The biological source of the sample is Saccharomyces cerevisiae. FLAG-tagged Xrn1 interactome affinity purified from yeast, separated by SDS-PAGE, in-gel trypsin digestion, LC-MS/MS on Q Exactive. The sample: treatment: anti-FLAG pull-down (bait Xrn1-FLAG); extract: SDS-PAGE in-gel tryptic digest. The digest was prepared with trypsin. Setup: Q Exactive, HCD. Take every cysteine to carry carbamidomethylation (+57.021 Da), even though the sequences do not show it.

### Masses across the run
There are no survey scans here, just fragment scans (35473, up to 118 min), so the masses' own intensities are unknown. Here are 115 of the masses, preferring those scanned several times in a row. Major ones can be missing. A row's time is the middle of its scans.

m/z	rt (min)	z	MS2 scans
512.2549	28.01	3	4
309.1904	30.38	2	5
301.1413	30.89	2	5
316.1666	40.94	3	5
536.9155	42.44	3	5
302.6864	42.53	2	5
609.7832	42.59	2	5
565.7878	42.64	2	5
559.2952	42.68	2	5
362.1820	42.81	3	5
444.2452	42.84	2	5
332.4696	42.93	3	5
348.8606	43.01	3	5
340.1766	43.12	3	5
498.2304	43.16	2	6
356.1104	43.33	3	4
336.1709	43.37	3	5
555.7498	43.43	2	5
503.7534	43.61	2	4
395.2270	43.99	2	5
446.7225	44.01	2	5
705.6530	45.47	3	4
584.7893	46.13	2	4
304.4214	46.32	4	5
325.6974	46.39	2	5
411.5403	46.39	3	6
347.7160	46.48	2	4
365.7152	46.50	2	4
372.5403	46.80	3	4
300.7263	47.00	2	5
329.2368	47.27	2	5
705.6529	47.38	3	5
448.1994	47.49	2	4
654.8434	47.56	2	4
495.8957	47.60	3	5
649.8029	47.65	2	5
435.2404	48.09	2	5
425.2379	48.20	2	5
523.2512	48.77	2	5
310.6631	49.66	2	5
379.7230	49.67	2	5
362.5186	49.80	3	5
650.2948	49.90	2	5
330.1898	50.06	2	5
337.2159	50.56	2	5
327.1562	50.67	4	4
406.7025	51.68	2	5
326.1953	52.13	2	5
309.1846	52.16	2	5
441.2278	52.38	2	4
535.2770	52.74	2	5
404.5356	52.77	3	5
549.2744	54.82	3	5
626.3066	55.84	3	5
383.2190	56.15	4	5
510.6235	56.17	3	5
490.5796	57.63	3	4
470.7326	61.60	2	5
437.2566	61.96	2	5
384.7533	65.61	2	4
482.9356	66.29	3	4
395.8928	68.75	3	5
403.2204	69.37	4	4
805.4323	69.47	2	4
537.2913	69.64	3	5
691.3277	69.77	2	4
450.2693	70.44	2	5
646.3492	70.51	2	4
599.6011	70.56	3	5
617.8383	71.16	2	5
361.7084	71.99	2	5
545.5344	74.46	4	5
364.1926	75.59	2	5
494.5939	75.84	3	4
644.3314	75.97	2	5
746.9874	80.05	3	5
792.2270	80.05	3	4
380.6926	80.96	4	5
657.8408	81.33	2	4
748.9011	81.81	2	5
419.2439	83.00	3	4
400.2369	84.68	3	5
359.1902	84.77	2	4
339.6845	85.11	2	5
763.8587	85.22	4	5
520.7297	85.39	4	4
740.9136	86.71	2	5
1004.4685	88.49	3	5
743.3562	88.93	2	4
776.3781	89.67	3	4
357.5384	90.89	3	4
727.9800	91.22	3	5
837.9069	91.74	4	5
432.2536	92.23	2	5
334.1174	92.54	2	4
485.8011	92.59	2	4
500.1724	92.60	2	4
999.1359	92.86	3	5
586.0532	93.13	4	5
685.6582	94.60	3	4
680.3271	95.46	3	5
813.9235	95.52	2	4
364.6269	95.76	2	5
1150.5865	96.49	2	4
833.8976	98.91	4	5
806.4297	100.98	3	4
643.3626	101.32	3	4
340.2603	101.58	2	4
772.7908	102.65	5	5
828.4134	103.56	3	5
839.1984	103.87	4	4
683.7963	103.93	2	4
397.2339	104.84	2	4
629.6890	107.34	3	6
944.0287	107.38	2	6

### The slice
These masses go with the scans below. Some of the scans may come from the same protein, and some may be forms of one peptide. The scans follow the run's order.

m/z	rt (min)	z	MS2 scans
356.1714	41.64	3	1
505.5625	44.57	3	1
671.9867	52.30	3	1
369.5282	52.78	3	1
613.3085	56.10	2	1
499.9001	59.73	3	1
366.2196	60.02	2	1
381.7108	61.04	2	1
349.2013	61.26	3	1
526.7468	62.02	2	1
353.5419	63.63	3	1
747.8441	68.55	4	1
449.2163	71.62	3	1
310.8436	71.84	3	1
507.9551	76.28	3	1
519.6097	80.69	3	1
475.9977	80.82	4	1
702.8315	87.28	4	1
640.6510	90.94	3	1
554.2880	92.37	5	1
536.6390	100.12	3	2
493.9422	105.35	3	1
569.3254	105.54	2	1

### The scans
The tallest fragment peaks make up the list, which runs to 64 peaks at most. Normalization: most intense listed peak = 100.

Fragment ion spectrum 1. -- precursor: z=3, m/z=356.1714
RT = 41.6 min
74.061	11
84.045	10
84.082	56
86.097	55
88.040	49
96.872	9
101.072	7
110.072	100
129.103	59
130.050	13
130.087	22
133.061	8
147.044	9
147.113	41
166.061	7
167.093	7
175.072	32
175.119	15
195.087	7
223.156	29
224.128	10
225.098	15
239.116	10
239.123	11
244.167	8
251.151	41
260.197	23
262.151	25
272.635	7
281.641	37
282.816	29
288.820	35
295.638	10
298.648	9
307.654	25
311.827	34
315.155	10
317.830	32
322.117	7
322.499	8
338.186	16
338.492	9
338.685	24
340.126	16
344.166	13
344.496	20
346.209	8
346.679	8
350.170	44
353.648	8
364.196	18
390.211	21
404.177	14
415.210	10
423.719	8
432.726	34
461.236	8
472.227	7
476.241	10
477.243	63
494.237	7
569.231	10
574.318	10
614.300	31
Annotated peaks:
imm. Q-NH3	84.045
imm. L/I	86.097
a(1)+	88.040
imm. Q	101.072
imm. H	110.072
a(2)+	175.072
y(1)+	175.119
internal HL-CO	223.156
internal SH	225.098
y(4)++	239.123
internal HL	251.151
y(2)+	262.151
y(7)+++	288.820
b(5)++	295.638
y(5)-H2O++	298.648
y(5)++	307.654
y(8)+++	317.830
b(3)-H2O+	322.117
b(3)+	340.126
parent-H2O+++	350.170
y(6)++	364.196
y(3)+	390.211
y(7)-H2O++	423.719
y(7)++	432.726
y(8)++	476.241
y(4)+	477.243
y(5)+	614.300
Peptide call: DSHLHSQSR 99%

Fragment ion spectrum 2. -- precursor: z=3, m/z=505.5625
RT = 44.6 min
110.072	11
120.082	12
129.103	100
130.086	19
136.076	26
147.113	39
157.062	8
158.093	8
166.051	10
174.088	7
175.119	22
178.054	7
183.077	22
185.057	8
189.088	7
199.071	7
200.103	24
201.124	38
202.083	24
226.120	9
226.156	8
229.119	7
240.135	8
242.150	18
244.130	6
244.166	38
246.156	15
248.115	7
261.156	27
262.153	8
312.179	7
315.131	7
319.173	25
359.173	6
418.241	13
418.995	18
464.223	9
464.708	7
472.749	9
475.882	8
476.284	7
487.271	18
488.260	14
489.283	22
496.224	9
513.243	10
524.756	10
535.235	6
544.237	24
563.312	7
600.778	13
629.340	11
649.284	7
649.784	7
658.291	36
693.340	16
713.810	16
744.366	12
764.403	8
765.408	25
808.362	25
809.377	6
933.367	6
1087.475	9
Annotated peaks:
imm. H	110.072
y(1)-H2O+	129.103
y(1)-NH3+	130.086
y(1)+	147.113
b(2)-NH3+	183.077
b(2)+	200.103
y(2)-NH3+	244.130
y(2)+	261.156
b(3)+	315.131
y(4)+	513.243
y(9)-H2O++	535.235
y(9)++	544.237
y(10)++	600.778
y(11)-H2O++	649.284
y(11)-NH3++	649.784
y(11)++	658.291
y(12)-NH3++	713.810
y(9)+	1087.475
Peptide call: AQDLSDDEKHDNK 99%

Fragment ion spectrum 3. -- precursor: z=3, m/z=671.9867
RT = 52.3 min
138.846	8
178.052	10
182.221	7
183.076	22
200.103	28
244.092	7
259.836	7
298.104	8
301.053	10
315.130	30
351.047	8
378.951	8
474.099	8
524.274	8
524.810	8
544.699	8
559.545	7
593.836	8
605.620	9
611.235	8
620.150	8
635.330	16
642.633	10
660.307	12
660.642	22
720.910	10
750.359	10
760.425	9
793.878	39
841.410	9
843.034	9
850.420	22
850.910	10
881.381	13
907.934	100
Relative to scan 2, the neutral mass is about 499.27 Da heavier. Recurring here: that scan's b(2)+ and b(3)+. Shifted by that mass, divided by the ion's charge: scan 2's y(2)+ to 760.425 (y(6)+ here), y(9)++ to 793.878 (y(13)++ here), y(10)++ to 850.420 (y(14)++ here), y(11)++ to 907.934 (y(15)++ here).
Annotated peaks:
b(2)-NH3+	183.076
b(2)+	200.103
internal QD	244.092
b(3)-NH3+	298.104
b(3)+	315.130
y(15)+++	605.620
y(10)++	635.330
y(12)++	750.359
y(6)+	760.425
y(13)++	793.878
y(14)-H2O++	841.410
y(14)++	850.420
y(15)++	907.934
Peptide call: AQDLSDDEKHDNKELTR 90%

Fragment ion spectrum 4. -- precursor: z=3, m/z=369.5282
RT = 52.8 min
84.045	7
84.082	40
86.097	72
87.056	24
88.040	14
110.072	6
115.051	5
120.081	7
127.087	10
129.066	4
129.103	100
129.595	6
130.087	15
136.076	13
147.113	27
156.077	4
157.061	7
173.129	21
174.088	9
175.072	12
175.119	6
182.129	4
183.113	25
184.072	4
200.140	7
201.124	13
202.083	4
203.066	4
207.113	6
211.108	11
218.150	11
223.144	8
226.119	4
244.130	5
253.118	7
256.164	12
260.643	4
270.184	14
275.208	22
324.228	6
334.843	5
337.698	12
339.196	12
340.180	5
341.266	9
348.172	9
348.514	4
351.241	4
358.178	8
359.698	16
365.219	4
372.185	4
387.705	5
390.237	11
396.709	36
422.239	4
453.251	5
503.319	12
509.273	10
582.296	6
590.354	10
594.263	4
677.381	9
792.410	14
Annotated peaks:
imm. K-NH3	84.082
imm. L/I	86.097
a(1)+	87.056
imm. D	88.040
y(1)-H2O+	129.103
y(2)-NH3++	129.595
y(1)-NH3+	130.087
y(1)+	147.113
a(2)+	174.088
b(2)-H2O+	184.072
b(2)+	202.083
y(2)+	275.208
y(6)++	339.196
y(7)-H2O++	387.705
y(3)+	390.237
y(7)++	396.709
y(8)++	453.251
y(4)+	503.319
y(5)+	590.354
y(6)+	677.381
y(7)+	792.410
Peptide call: NSLDSSIDKK 99%

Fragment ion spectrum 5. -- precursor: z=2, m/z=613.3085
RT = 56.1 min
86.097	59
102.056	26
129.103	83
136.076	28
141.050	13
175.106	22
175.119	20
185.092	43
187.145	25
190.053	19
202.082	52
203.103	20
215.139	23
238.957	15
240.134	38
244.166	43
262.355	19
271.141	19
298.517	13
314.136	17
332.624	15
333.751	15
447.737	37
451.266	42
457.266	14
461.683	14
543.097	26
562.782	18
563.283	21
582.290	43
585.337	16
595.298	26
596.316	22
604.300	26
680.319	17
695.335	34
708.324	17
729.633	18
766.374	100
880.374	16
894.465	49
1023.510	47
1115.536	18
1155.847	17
Annotated peaks:
imm. L/I	86.097
imm. E	102.056
imm. Y	136.076
a(2)+	175.106
y(1)+	175.119
b(2)-H2O+	185.092
b(2)+	203.103
b(3)-H2O+	314.136
y(7)++	447.737
y(3)+	451.266
y(9)++	562.782
y(9)++ 13C	563.283
parent-H2O++	604.300
y(5)+	695.335
y(6)+	766.374
y(7)+	894.465
y(8)+	1023.510
Peptide call: TTEKAEDIYR 99%

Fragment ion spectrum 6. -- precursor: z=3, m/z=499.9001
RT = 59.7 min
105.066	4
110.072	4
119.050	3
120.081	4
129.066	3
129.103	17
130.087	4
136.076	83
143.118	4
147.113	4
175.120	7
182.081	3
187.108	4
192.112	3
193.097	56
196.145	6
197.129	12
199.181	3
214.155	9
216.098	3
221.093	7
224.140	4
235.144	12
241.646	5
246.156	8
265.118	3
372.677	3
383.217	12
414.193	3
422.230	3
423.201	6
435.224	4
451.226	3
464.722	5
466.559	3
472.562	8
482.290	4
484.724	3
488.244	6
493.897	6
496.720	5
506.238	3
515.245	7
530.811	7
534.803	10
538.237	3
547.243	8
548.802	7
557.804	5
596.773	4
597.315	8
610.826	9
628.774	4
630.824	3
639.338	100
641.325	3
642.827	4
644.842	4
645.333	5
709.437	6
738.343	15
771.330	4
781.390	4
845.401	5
Annotated peaks:
imm. H	110.072
imm. Y	136.076
y(1)+	175.120
y(3)++	192.112
a(2)+	214.155
b(2)-H2O+	224.140
y(4)++	241.646
y(2)+	246.156
y(6)++	372.677
y(3)+	383.217
y(7)-H2O++	414.193
y(7)++	423.201
y(8)-CH4SO++	464.722
y(4)+	482.290
parent-H2O+++	493.897
y(8)++	496.720
y(9)-CH4SO++	515.245
y(9)-H2O++	538.237
y(9)++	547.243
y(10)-CH4SO++	596.773
y(5)+	597.315
y(10)++	628.774
y(7)+	845.401
Peptide call: QLYTM(ox)TM(ox)DVHAR 99%

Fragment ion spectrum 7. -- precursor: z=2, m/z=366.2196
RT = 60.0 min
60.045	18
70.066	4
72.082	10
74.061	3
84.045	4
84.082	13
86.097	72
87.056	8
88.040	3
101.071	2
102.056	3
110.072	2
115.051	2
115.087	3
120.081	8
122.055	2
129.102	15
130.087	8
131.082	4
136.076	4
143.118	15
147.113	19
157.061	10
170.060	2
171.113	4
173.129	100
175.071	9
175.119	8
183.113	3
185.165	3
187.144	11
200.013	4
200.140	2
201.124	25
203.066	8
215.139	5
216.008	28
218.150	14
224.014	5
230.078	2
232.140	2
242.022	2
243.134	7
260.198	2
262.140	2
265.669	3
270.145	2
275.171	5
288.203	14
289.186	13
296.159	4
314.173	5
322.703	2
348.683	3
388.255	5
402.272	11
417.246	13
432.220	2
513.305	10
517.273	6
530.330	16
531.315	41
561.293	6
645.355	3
Annotated peaks:
a(1)+	60.045
imm. E-H2O	84.045
imm. K-NH3	84.082
imm. L/I	86.097
imm. E	102.056
y(1)-H2O+	129.102
y(1)-NH3+	130.087
y(1)+	147.113
a(2)+	173.129
b(2)-H2O+	183.113
y(2)-H2O+	200.140
b(2)+	201.124
internal LE-CO	215.139
y(2)+	218.150
internal LE	243.134
y(3)+	289.186
internal EIA-H2O	296.159
internal EIA	314.173
y(6)++	322.703
y(4)+	402.272
y(5)-H2O+	513.305
y(5)+	531.315
Peptide call: SLEIAAK 99%

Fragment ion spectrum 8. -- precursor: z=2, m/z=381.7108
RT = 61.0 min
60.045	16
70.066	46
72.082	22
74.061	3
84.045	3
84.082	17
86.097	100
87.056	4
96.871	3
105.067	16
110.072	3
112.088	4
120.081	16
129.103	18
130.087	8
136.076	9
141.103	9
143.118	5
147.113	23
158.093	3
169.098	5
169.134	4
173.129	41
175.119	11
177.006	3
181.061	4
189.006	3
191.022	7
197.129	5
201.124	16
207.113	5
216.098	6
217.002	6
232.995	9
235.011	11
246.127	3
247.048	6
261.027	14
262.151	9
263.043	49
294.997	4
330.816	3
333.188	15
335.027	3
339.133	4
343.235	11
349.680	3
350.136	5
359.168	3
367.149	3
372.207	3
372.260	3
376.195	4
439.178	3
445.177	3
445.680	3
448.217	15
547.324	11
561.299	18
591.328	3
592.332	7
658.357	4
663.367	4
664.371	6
Annotated peaks: nothing assigned
Peptide call: unidentified

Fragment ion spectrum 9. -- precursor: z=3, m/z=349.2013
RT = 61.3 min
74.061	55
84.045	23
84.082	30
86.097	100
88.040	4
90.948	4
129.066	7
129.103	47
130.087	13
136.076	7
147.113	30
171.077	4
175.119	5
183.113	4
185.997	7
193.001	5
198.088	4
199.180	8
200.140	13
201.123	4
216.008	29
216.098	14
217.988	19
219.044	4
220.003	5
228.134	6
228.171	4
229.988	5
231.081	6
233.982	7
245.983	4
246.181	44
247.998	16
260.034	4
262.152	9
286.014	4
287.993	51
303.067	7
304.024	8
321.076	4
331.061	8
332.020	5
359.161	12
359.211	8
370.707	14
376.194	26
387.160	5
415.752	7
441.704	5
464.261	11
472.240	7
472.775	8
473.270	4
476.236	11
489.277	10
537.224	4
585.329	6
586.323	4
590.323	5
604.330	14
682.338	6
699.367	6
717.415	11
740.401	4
Annotated peaks:
y(1)++	74.061
imm. K-NH3	84.082
imm. L/I	86.097
imm. D	88.040
y(1)-H2O+	129.103
y(1)-NH3+	130.087
y(1)+	147.113
b(2)-H2O+	198.088
internal NL-CO	200.140
b(2)+	216.098
internal NL	228.134
y(2)-H2O+	228.171
y(2)+	246.181
y(6)++	359.211
y(7)++	415.752
y(8)-NH3++	464.261
internal LKDD	472.240
y(8)++	472.775
y(4)+	476.236
y(5)-H2O+	586.323
y(5)+	604.330
y(6)+	717.415
Peptide call: TNLLKDDVK 99%

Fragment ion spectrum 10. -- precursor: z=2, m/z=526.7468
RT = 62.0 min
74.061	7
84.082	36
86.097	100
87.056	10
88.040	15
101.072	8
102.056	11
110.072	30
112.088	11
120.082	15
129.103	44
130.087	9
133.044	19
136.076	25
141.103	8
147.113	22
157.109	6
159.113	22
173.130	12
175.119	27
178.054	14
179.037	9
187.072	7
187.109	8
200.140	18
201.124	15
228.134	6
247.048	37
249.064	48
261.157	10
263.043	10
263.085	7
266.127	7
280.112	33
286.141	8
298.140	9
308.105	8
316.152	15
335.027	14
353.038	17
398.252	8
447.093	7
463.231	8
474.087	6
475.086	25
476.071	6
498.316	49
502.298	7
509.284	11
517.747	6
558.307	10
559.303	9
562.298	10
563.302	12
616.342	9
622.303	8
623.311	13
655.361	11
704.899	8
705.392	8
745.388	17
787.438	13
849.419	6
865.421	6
Annotated peaks:
imm. K-NH3	84.082
imm. L/I	86.097
imm. N	87.056
imm. Q	101.072
imm. E	102.056
imm. F	120.082
y(1)-H2O+	129.103
y(1)-NH3+	130.087
a(1)+	133.044
y(1)+	147.113
y(2)+	261.157
a(2)+	280.112
b(2)+	308.105
y(4)+	502.298
parent-H2O++	517.747
y(5)+	616.342
y(6)+	745.388
Peptide call: CFENLQNK 99%

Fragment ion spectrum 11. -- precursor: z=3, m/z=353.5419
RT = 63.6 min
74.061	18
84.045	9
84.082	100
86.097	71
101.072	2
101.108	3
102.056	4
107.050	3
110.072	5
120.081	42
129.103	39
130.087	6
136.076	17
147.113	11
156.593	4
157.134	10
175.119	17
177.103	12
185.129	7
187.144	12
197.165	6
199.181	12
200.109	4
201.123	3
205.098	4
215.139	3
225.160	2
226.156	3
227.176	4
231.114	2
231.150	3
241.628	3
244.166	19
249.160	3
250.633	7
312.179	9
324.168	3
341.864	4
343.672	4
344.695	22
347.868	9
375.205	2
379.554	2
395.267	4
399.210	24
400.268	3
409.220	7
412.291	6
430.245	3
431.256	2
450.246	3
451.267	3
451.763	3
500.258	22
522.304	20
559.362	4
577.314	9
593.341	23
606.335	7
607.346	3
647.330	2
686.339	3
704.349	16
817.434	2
Annotated peaks:
imm. T	74.061
imm. K-NH3	84.082
imm. L/I	86.097
a(1)+	101.108
imm. H	110.072
imm. F	120.081
y(2)++	156.593
y(1)+	175.119
y(3)++	200.109
b(2)-NH3+	225.160
y(4)-H2O++	241.628
y(4)++	250.633
y(2)+	312.179
y(5)++	324.168
y(6)-H2O++	343.672
parent-NH3+++	347.868
b(4)-NH3+	395.267
y(3)+	399.210
y(7)++	409.220
b(4)+	412.291
y(4)+	500.258
b(5)+	559.362
y(5)+	647.330
y(6)-H2O+	686.339
y(6)+	704.349
y(7)+	817.434
Peptide call: KLLGFTSHR 99%

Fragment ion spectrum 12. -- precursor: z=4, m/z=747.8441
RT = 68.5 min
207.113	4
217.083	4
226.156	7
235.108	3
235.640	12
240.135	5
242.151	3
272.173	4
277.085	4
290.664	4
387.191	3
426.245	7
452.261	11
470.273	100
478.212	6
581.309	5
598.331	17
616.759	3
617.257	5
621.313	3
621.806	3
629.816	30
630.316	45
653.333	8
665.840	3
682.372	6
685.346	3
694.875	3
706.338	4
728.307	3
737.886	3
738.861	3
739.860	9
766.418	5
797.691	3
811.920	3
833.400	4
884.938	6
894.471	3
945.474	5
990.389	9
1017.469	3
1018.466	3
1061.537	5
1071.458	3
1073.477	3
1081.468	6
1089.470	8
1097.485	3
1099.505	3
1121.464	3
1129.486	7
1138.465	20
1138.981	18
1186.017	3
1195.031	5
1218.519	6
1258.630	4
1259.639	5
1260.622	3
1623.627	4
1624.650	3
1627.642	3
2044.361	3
Annotated peaks:
internal SE	217.083
internal PK	226.156
y(4)++	235.640
b(2)-H2O+	240.135
internal LQ	242.151
y(2)+	272.173
internal EM(ox)	277.085
y(5)-H2O++	290.664
b(3)+	387.191
y(4)-H2O+	452.261
y(4)+	470.273
y(5)-NH3+	581.309
y(5)+	598.331
y(12)++	682.372
b(6)-H2O+	728.307
y(13)-H2O++	737.886
y(15)++	884.938
b(8)+	990.389
b(9)-H2O+	1071.458
b(18)++	1081.468
b(9)+	1089.470
b(19)-H2O++	1129.486
b(19)++	1138.465
b(20)-H2O++	1186.017
b(20)++	1195.031
b(10)+	1218.519
b(13)+	1623.627
Peptide call: EKETEEEDVEM(ox)EEPKPSENLQPTPR picked at isotope +2 90%

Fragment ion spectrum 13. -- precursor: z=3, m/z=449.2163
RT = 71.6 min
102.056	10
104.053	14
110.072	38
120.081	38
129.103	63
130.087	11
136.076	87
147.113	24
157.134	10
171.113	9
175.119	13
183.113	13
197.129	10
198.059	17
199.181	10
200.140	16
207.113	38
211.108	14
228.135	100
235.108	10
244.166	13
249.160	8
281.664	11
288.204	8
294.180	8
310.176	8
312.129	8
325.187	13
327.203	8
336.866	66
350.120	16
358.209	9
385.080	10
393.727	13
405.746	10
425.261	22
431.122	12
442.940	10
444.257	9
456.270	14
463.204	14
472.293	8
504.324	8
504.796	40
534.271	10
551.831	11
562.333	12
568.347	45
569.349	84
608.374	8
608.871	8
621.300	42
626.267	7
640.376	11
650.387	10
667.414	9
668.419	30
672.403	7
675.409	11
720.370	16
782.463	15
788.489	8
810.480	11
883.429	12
Annotated peaks:
imm. M	104.053
imm. H	110.072
y(1)-H2O+	129.103
y(1)-NH3+	130.087
imm. Y	136.076
y(1)+	147.113
y(2)+	310.176
internal SSH	312.129
b(3)+	350.120
b(4)+	463.204
y(4)+	534.271
y(5)+	621.300
b(5)+	626.267
y(6)+	720.370
y(7)+	883.429
Peptide call: M(ox)MALYVSSHYK 65%; MM(ox)ALYVSSHYK 35%
The fragments leave the site open.
Further peaks fit a co-eluting peptide: LNVPLNPK (2+, m/z 447.77): b(2)+ 228.135, y(2)+ 244.166, b(3)+ 327.203, y(3)+ 358.209, y(5)+ 568.347, y(6)+ 667.414

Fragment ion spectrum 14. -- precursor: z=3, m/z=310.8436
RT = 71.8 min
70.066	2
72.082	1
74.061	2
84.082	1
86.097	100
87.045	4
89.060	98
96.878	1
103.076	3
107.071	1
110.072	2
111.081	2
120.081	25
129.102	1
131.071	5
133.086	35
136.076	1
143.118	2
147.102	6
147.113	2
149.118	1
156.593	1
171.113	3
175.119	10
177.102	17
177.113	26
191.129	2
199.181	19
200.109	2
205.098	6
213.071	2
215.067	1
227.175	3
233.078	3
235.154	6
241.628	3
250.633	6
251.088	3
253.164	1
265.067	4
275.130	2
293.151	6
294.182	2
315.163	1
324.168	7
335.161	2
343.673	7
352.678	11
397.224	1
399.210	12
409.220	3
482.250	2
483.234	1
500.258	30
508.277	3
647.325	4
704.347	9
Compared with scan 11, this peptide measures about 128.09 Da lighter. Shared peaks include that scan's y(3)+, y(3)++, y(4)+, y(4)++, y(5)+, y(5)++, y(6)+ and y(7)++.
Annotated peaks:
imm. T	74.061
imm. L/I	86.097
imm. H	110.072
imm. F	120.081
internal LG-CO	143.118
y(2)++	156.593
internal LG	171.113
y(1)+	175.119
internal GF-CO	177.102
a(2)+	199.181
y(3)++	200.109
internal GF	205.098
b(2)+	227.175
y(4)-H2O++	241.628
y(4)++	250.633
y(5)-H2O++	315.163
y(5)++	324.168
y(6)-H2O++	343.673
y(6)++	352.678
y(3)+	399.210
y(7)++	409.220
y(4)-H2O+	482.250
y(4)-NH3+	483.234
y(4)+	500.258
y(5)+	647.325
y(6)+	704.347
Peptide call: LLGFTSHR 99%

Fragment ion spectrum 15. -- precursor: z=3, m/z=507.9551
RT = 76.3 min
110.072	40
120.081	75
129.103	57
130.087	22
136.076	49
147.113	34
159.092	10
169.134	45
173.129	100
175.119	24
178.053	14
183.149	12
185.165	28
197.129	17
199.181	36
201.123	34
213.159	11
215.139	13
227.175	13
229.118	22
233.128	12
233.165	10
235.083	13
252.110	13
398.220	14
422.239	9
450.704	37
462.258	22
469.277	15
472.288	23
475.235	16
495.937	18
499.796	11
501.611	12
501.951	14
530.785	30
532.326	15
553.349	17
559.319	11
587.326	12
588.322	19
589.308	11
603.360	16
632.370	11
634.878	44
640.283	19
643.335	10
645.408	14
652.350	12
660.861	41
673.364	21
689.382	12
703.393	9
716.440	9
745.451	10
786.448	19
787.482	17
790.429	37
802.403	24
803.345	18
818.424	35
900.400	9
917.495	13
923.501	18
Annotated peaks:
imm. H	110.072
imm. F	120.081
a(2)+	173.129
y(1)+	175.119
b(2)+	201.123
internal FIH	398.220
y(8)++	462.258
y(4)+	472.288
parent-H2O+++	501.611
y(9)++	530.785
y(5)+	559.319
y(10)++	587.326
y(11)-NH3++	652.350
y(11)++	660.861
y(6)+	673.364
y(7)+	786.448
y(8)+	923.501
Peptide call: SIFIHHINSPISR picked at isotope +1 90%

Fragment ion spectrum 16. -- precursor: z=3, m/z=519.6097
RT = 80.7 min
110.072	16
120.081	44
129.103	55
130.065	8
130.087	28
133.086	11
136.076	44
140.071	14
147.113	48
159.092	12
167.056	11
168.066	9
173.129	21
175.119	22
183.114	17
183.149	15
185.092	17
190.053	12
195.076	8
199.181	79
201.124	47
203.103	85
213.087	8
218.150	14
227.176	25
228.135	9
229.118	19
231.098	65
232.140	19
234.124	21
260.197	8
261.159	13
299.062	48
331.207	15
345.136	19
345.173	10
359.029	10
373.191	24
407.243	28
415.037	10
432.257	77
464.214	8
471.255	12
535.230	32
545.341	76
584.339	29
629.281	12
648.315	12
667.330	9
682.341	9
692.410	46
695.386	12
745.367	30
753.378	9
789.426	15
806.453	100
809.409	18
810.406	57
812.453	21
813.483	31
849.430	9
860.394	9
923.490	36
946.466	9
Annotated peaks:
y(1)-H2O+	129.103
y(1)-NH3+	130.087
y(1)+	147.113
y(2)+	261.159
y(6)++	373.191
b(4)+	471.255
y(4)+	535.230
b(5)+	584.339
y(5)+	648.315
y(6)+	745.367
b(7)+	812.453
y(7)+	860.394
Peptide call: KNDLILDPINCNK 99%

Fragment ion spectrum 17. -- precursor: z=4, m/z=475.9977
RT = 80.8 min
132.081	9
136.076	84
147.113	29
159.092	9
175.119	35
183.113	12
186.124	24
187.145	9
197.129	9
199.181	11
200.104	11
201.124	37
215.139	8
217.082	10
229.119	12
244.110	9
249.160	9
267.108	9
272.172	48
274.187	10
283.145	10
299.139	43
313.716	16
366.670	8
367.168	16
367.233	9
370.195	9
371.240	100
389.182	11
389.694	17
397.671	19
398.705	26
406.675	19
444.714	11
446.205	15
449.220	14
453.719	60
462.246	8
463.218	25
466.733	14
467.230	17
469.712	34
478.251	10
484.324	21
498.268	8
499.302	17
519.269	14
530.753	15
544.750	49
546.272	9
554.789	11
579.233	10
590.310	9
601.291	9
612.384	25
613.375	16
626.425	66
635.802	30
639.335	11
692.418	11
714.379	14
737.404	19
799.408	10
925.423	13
Annotated peaks:
imm. Y	136.076
y(1)+	175.119
y(3)++	186.124
b(2)+	267.108
y(2)+	274.187
y(3)+	371.240
b(7)-H2O++	397.671
b(7)++	406.675
b(8)++	463.218
y(4)+	484.324
b(9)++	544.750
b(10)++	601.291
b(11)-H2O++	635.802
b(8)+	925.423
Peptide call: (ac)-SHPHSHSIYLSELPVR 99%

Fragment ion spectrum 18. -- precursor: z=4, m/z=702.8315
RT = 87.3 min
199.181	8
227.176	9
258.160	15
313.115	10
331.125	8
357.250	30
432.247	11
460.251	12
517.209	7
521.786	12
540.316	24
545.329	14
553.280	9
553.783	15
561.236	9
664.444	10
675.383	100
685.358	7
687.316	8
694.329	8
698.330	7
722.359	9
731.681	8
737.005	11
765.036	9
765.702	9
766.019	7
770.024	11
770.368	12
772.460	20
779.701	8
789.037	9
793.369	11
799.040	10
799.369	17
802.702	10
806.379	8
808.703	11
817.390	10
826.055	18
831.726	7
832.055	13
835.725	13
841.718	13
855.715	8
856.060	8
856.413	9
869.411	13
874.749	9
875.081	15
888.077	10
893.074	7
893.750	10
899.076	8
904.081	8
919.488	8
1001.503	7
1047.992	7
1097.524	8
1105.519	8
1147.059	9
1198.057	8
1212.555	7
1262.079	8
Annotated peaks: nothing assigned
Peptide call: none found

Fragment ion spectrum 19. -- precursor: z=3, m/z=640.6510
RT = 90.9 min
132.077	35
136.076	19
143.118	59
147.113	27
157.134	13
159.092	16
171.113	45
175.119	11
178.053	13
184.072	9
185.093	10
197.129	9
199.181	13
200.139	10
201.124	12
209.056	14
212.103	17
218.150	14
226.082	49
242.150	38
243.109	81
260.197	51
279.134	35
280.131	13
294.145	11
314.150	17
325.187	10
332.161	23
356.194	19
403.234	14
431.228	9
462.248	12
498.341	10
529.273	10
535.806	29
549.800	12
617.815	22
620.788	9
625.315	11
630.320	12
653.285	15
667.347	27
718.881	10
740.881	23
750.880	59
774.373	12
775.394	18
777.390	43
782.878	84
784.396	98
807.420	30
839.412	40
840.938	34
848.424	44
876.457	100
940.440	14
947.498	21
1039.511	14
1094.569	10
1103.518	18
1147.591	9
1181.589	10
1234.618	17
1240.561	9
Annotated peaks:
imm. Y	136.076
y(1)+	147.113
b(2)-NH3+	226.082
b(2)+	243.109
y(2)+	260.197
internal LPN	325.187
y(6)-NH3++	332.161
b(3)+	356.194
internal PNLH	462.248
y(10)++	620.788
y(13)-CH4SO++	750.880
y(13)-NH3++	774.373
y(13)++	782.878
y(14)-CH4SO++	807.420
y(14)++	839.412
y(8)+	940.440
y(9)-CH4SO+	1039.511
y(9)+	1103.518
y(10)+	1240.561
Peptide call: NQLPNLHYLM(ox)M(ox)SADLK 90%

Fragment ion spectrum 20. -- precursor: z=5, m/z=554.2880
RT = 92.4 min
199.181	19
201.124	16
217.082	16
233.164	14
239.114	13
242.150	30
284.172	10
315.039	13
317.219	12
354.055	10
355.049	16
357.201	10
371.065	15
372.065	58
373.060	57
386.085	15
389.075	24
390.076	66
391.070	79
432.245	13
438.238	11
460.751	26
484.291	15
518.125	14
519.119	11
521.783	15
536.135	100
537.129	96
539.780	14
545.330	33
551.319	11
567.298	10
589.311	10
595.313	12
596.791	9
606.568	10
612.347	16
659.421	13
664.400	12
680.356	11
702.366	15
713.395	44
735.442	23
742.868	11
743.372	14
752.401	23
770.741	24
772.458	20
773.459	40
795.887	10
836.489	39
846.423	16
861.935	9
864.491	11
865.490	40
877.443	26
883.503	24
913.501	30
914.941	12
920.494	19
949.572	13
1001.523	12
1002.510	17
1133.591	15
Annotated peaks:
b(2)+	201.124
y(2)+	284.172
y(6)++	357.201
y(4)+	484.291
y(10)++	567.298
y(5)+	612.347
y(6)+	713.395
y(20)+++	770.741
y(8)-H2O+	865.490
y(8)+	883.503
y(10)+	1133.591
Peptide call: LSEQPPHYLHYLGVSYGLTQSLHK 90%
Further peaks fit a co-eluting peptide: DAM(ox)NLLDGIK (2+, m/z 553.28): y(3)+ 317.219, y(4)+ 432.245, y(5)+ 545.330, y(7)+ 772.458

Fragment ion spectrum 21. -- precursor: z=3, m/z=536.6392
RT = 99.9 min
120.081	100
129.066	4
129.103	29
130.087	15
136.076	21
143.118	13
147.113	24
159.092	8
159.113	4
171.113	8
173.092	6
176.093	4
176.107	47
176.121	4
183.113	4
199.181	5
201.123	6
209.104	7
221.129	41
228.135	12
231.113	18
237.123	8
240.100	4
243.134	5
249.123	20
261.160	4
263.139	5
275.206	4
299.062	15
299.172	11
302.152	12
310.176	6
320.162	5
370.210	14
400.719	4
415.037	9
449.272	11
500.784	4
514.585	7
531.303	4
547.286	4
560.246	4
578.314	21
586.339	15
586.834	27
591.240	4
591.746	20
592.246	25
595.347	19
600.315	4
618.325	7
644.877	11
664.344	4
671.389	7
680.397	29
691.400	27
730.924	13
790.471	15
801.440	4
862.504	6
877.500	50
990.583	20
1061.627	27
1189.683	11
Annotated peaks:
imm. F	120.081
y(1)-H2O+	129.103
y(1)-NH3+	130.087
internal AV-CO	143.118
y(1)+	147.113
internal AV	171.113
internal TA	173.092
internal LS-H2O	183.113
internal LS	201.123
a(2)+	221.129
internal VQ	228.135
b(2)-H2O+	231.113
internal IE	243.134
b(2)+	249.123
y(2)+	275.206
internal AVQ	299.172
b(3)-H2O+	302.152
b(3)+	320.162
internal AVQA	370.210
y(4)+	449.272
b(5)+	547.286
y(5)+	578.314
y(11)-H2O++	586.339
y(11)-NH3++	586.834
y(11)++	595.347
b(6)-H2O+	600.315
b(6)+	618.325
y(12)++	644.877
y(13)-H2O++	671.389
y(13)++	680.397
y(6)+	691.400
y(14)++	730.924
y(7)+	790.471
y(8)+	877.500
y(9)+	990.583
y(10)+	1061.627
y(11)+	1189.683
Peptide call: FTAVQALSVIESSKK 99%

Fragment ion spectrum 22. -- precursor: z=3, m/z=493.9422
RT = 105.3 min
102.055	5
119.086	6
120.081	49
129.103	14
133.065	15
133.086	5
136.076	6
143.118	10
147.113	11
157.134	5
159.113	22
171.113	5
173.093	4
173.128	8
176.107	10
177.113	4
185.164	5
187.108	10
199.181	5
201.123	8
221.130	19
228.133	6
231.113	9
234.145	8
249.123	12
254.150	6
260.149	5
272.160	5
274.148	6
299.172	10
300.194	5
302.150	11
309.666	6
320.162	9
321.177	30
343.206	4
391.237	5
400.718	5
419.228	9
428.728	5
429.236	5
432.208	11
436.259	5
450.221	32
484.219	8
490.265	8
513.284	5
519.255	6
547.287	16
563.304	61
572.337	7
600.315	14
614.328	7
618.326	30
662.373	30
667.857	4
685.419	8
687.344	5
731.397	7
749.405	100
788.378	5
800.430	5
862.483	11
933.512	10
Relative to scan 21, this peptide measures about 128.09 Da lighter. Recurring here: scan 21's b(2)+, b(3)+, b(5)+, b(6)+ and y(1)+. Shifted by that mass: that scan's y(4)+ to 321.177 (y(3)+ here), y(5)+ to 450.221 (y(4)+ here), y(6)+ to 563.304 (y(5)+ here), y(7)+ to 662.373 (y(6)+ here), y(8)+ to 749.405 (y(7)+ here).
Annotated peaks:
imm. E	102.055
imm. F	120.081
y(1)-H2O+	129.103
internal AV-CO	143.118
y(1)+	147.113
internal SV-CO	159.113
internal AV	171.113
internal TA	173.093
internal LS-CO	173.128
internal SV	187.108
internal LS	201.123
a(2)+	221.130
internal VQ	228.133
b(2)-H2O+	231.113
y(2)+	234.145
b(2)+	249.123
internal TAV-H2O	254.150
internal TAV	272.160
internal AVQ	299.172
internal LSV	300.194
b(3)-H2O+	302.150
b(3)+	320.162
y(3)+	321.177
b(4)+	419.228
internal SVIE	429.236
y(4)-H2O+	432.208
y(4)+	450.221
b(5)+	547.287
y(5)+	563.304
b(6)-H2O+	600.315
b(6)+	618.326
y(6)+	662.373
y(7)+	749.405
b(8)-H2O+	800.430
y(8)+	862.483
Peptide call: FTAVQALSVIESSK 99%

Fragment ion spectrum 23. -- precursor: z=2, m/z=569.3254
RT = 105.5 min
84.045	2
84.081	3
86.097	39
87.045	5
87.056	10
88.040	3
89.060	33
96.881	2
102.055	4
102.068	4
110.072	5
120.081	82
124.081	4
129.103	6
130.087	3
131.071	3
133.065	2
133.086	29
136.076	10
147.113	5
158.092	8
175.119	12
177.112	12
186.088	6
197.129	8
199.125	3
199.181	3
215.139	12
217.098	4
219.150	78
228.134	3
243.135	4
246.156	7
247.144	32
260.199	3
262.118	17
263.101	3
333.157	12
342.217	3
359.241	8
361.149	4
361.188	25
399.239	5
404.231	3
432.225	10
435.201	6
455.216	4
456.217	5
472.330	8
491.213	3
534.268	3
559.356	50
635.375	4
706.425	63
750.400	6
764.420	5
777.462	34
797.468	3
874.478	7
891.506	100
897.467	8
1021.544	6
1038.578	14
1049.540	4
Annotated peaks:
imm. L/I	86.097
imm. N	87.056
imm. F	120.081
y(1)-NH3+	158.092
y(1)+	175.119
internal NA	186.088
a(2)+	219.150
y(2)+	246.156
b(2)+	247.144
internal FN	262.118
internal FNA	333.157
y(3)-NH3+	342.217
y(3)+	359.241
b(3)+	361.188
a(4)+	404.231
b(4)+	432.225
y(5)+	559.356
y(6)+	706.425
y(7)+	777.462
b(8)-H2O+	874.478
y(8)+	891.506
y(9)-NH3+	1021.544
y(9)+	1038.578
Peptide call: VFNAFSILAR 99%

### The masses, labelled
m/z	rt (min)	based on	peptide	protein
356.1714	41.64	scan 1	DSHLHSQSR	KRE33
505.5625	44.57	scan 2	AQDLSDDEKHDNK	KRE33
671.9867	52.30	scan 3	AQDLSDDEKHDNKELTR	KRE33
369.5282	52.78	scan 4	NSLDSSIDKK	GCD1
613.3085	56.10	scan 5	TTEKAEDIYR	KRE33
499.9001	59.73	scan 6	QLYTM(ox)TM(ox)DVHAR	KRE33
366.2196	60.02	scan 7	SLEIAAK	KRE33
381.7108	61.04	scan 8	unknown	-
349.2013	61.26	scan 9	TNLLKDDVK	KRE33
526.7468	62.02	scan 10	CFENLQNK	UBP6
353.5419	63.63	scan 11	KLLGFTSHR	KRE33
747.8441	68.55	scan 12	EKETEEEDVEM(ox)EEPKPSENLQPTPR picked at isotope +2	SSF1
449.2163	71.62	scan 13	M(ox)MALYVSSHYK (site uncertain)	KRE33
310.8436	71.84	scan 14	LLGFTSHR	KRE33
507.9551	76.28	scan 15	SIFIHHINSPISR picked at isotope +1	YBT1
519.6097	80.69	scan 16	KNDLILDPINCNK	GCD1
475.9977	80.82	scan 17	(ac)-SHPHSHSIYLSELPVR	GGA2
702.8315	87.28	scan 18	unknown	-
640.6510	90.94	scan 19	NQLPNLHYLM(ox)M(ox)SADLK	KRE33
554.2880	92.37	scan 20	LSEQPPHYLHYLGVSYGLTQSLHK	KRE33
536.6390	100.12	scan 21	FTAVQALSVIESSKK	KRE33
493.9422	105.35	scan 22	FTAVQALSVIESSK	KRE33
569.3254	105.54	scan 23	VFNAFSILAR	IST2

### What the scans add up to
- Scans 1, 2, 3, 5, 6, 7, 9, 11, 13, 14, 19, 20, 21 and 22: 14 peptides of RNA cytidine acetyltransferase (KRE33, P53914). These scans cover residues 35-50, 62-70, 160-171, 455-463, 537-547, 690-698, 712-735, 796-827, 1010-1016 and 1030-1039 of its 1056 residues.
- Scans 4 and 16: 2 peptides of Translation initiation factor eIF2B subunit gamma (GCD1, P09032). These scans cover residues 203-212 and 346-358 of its 578 residues.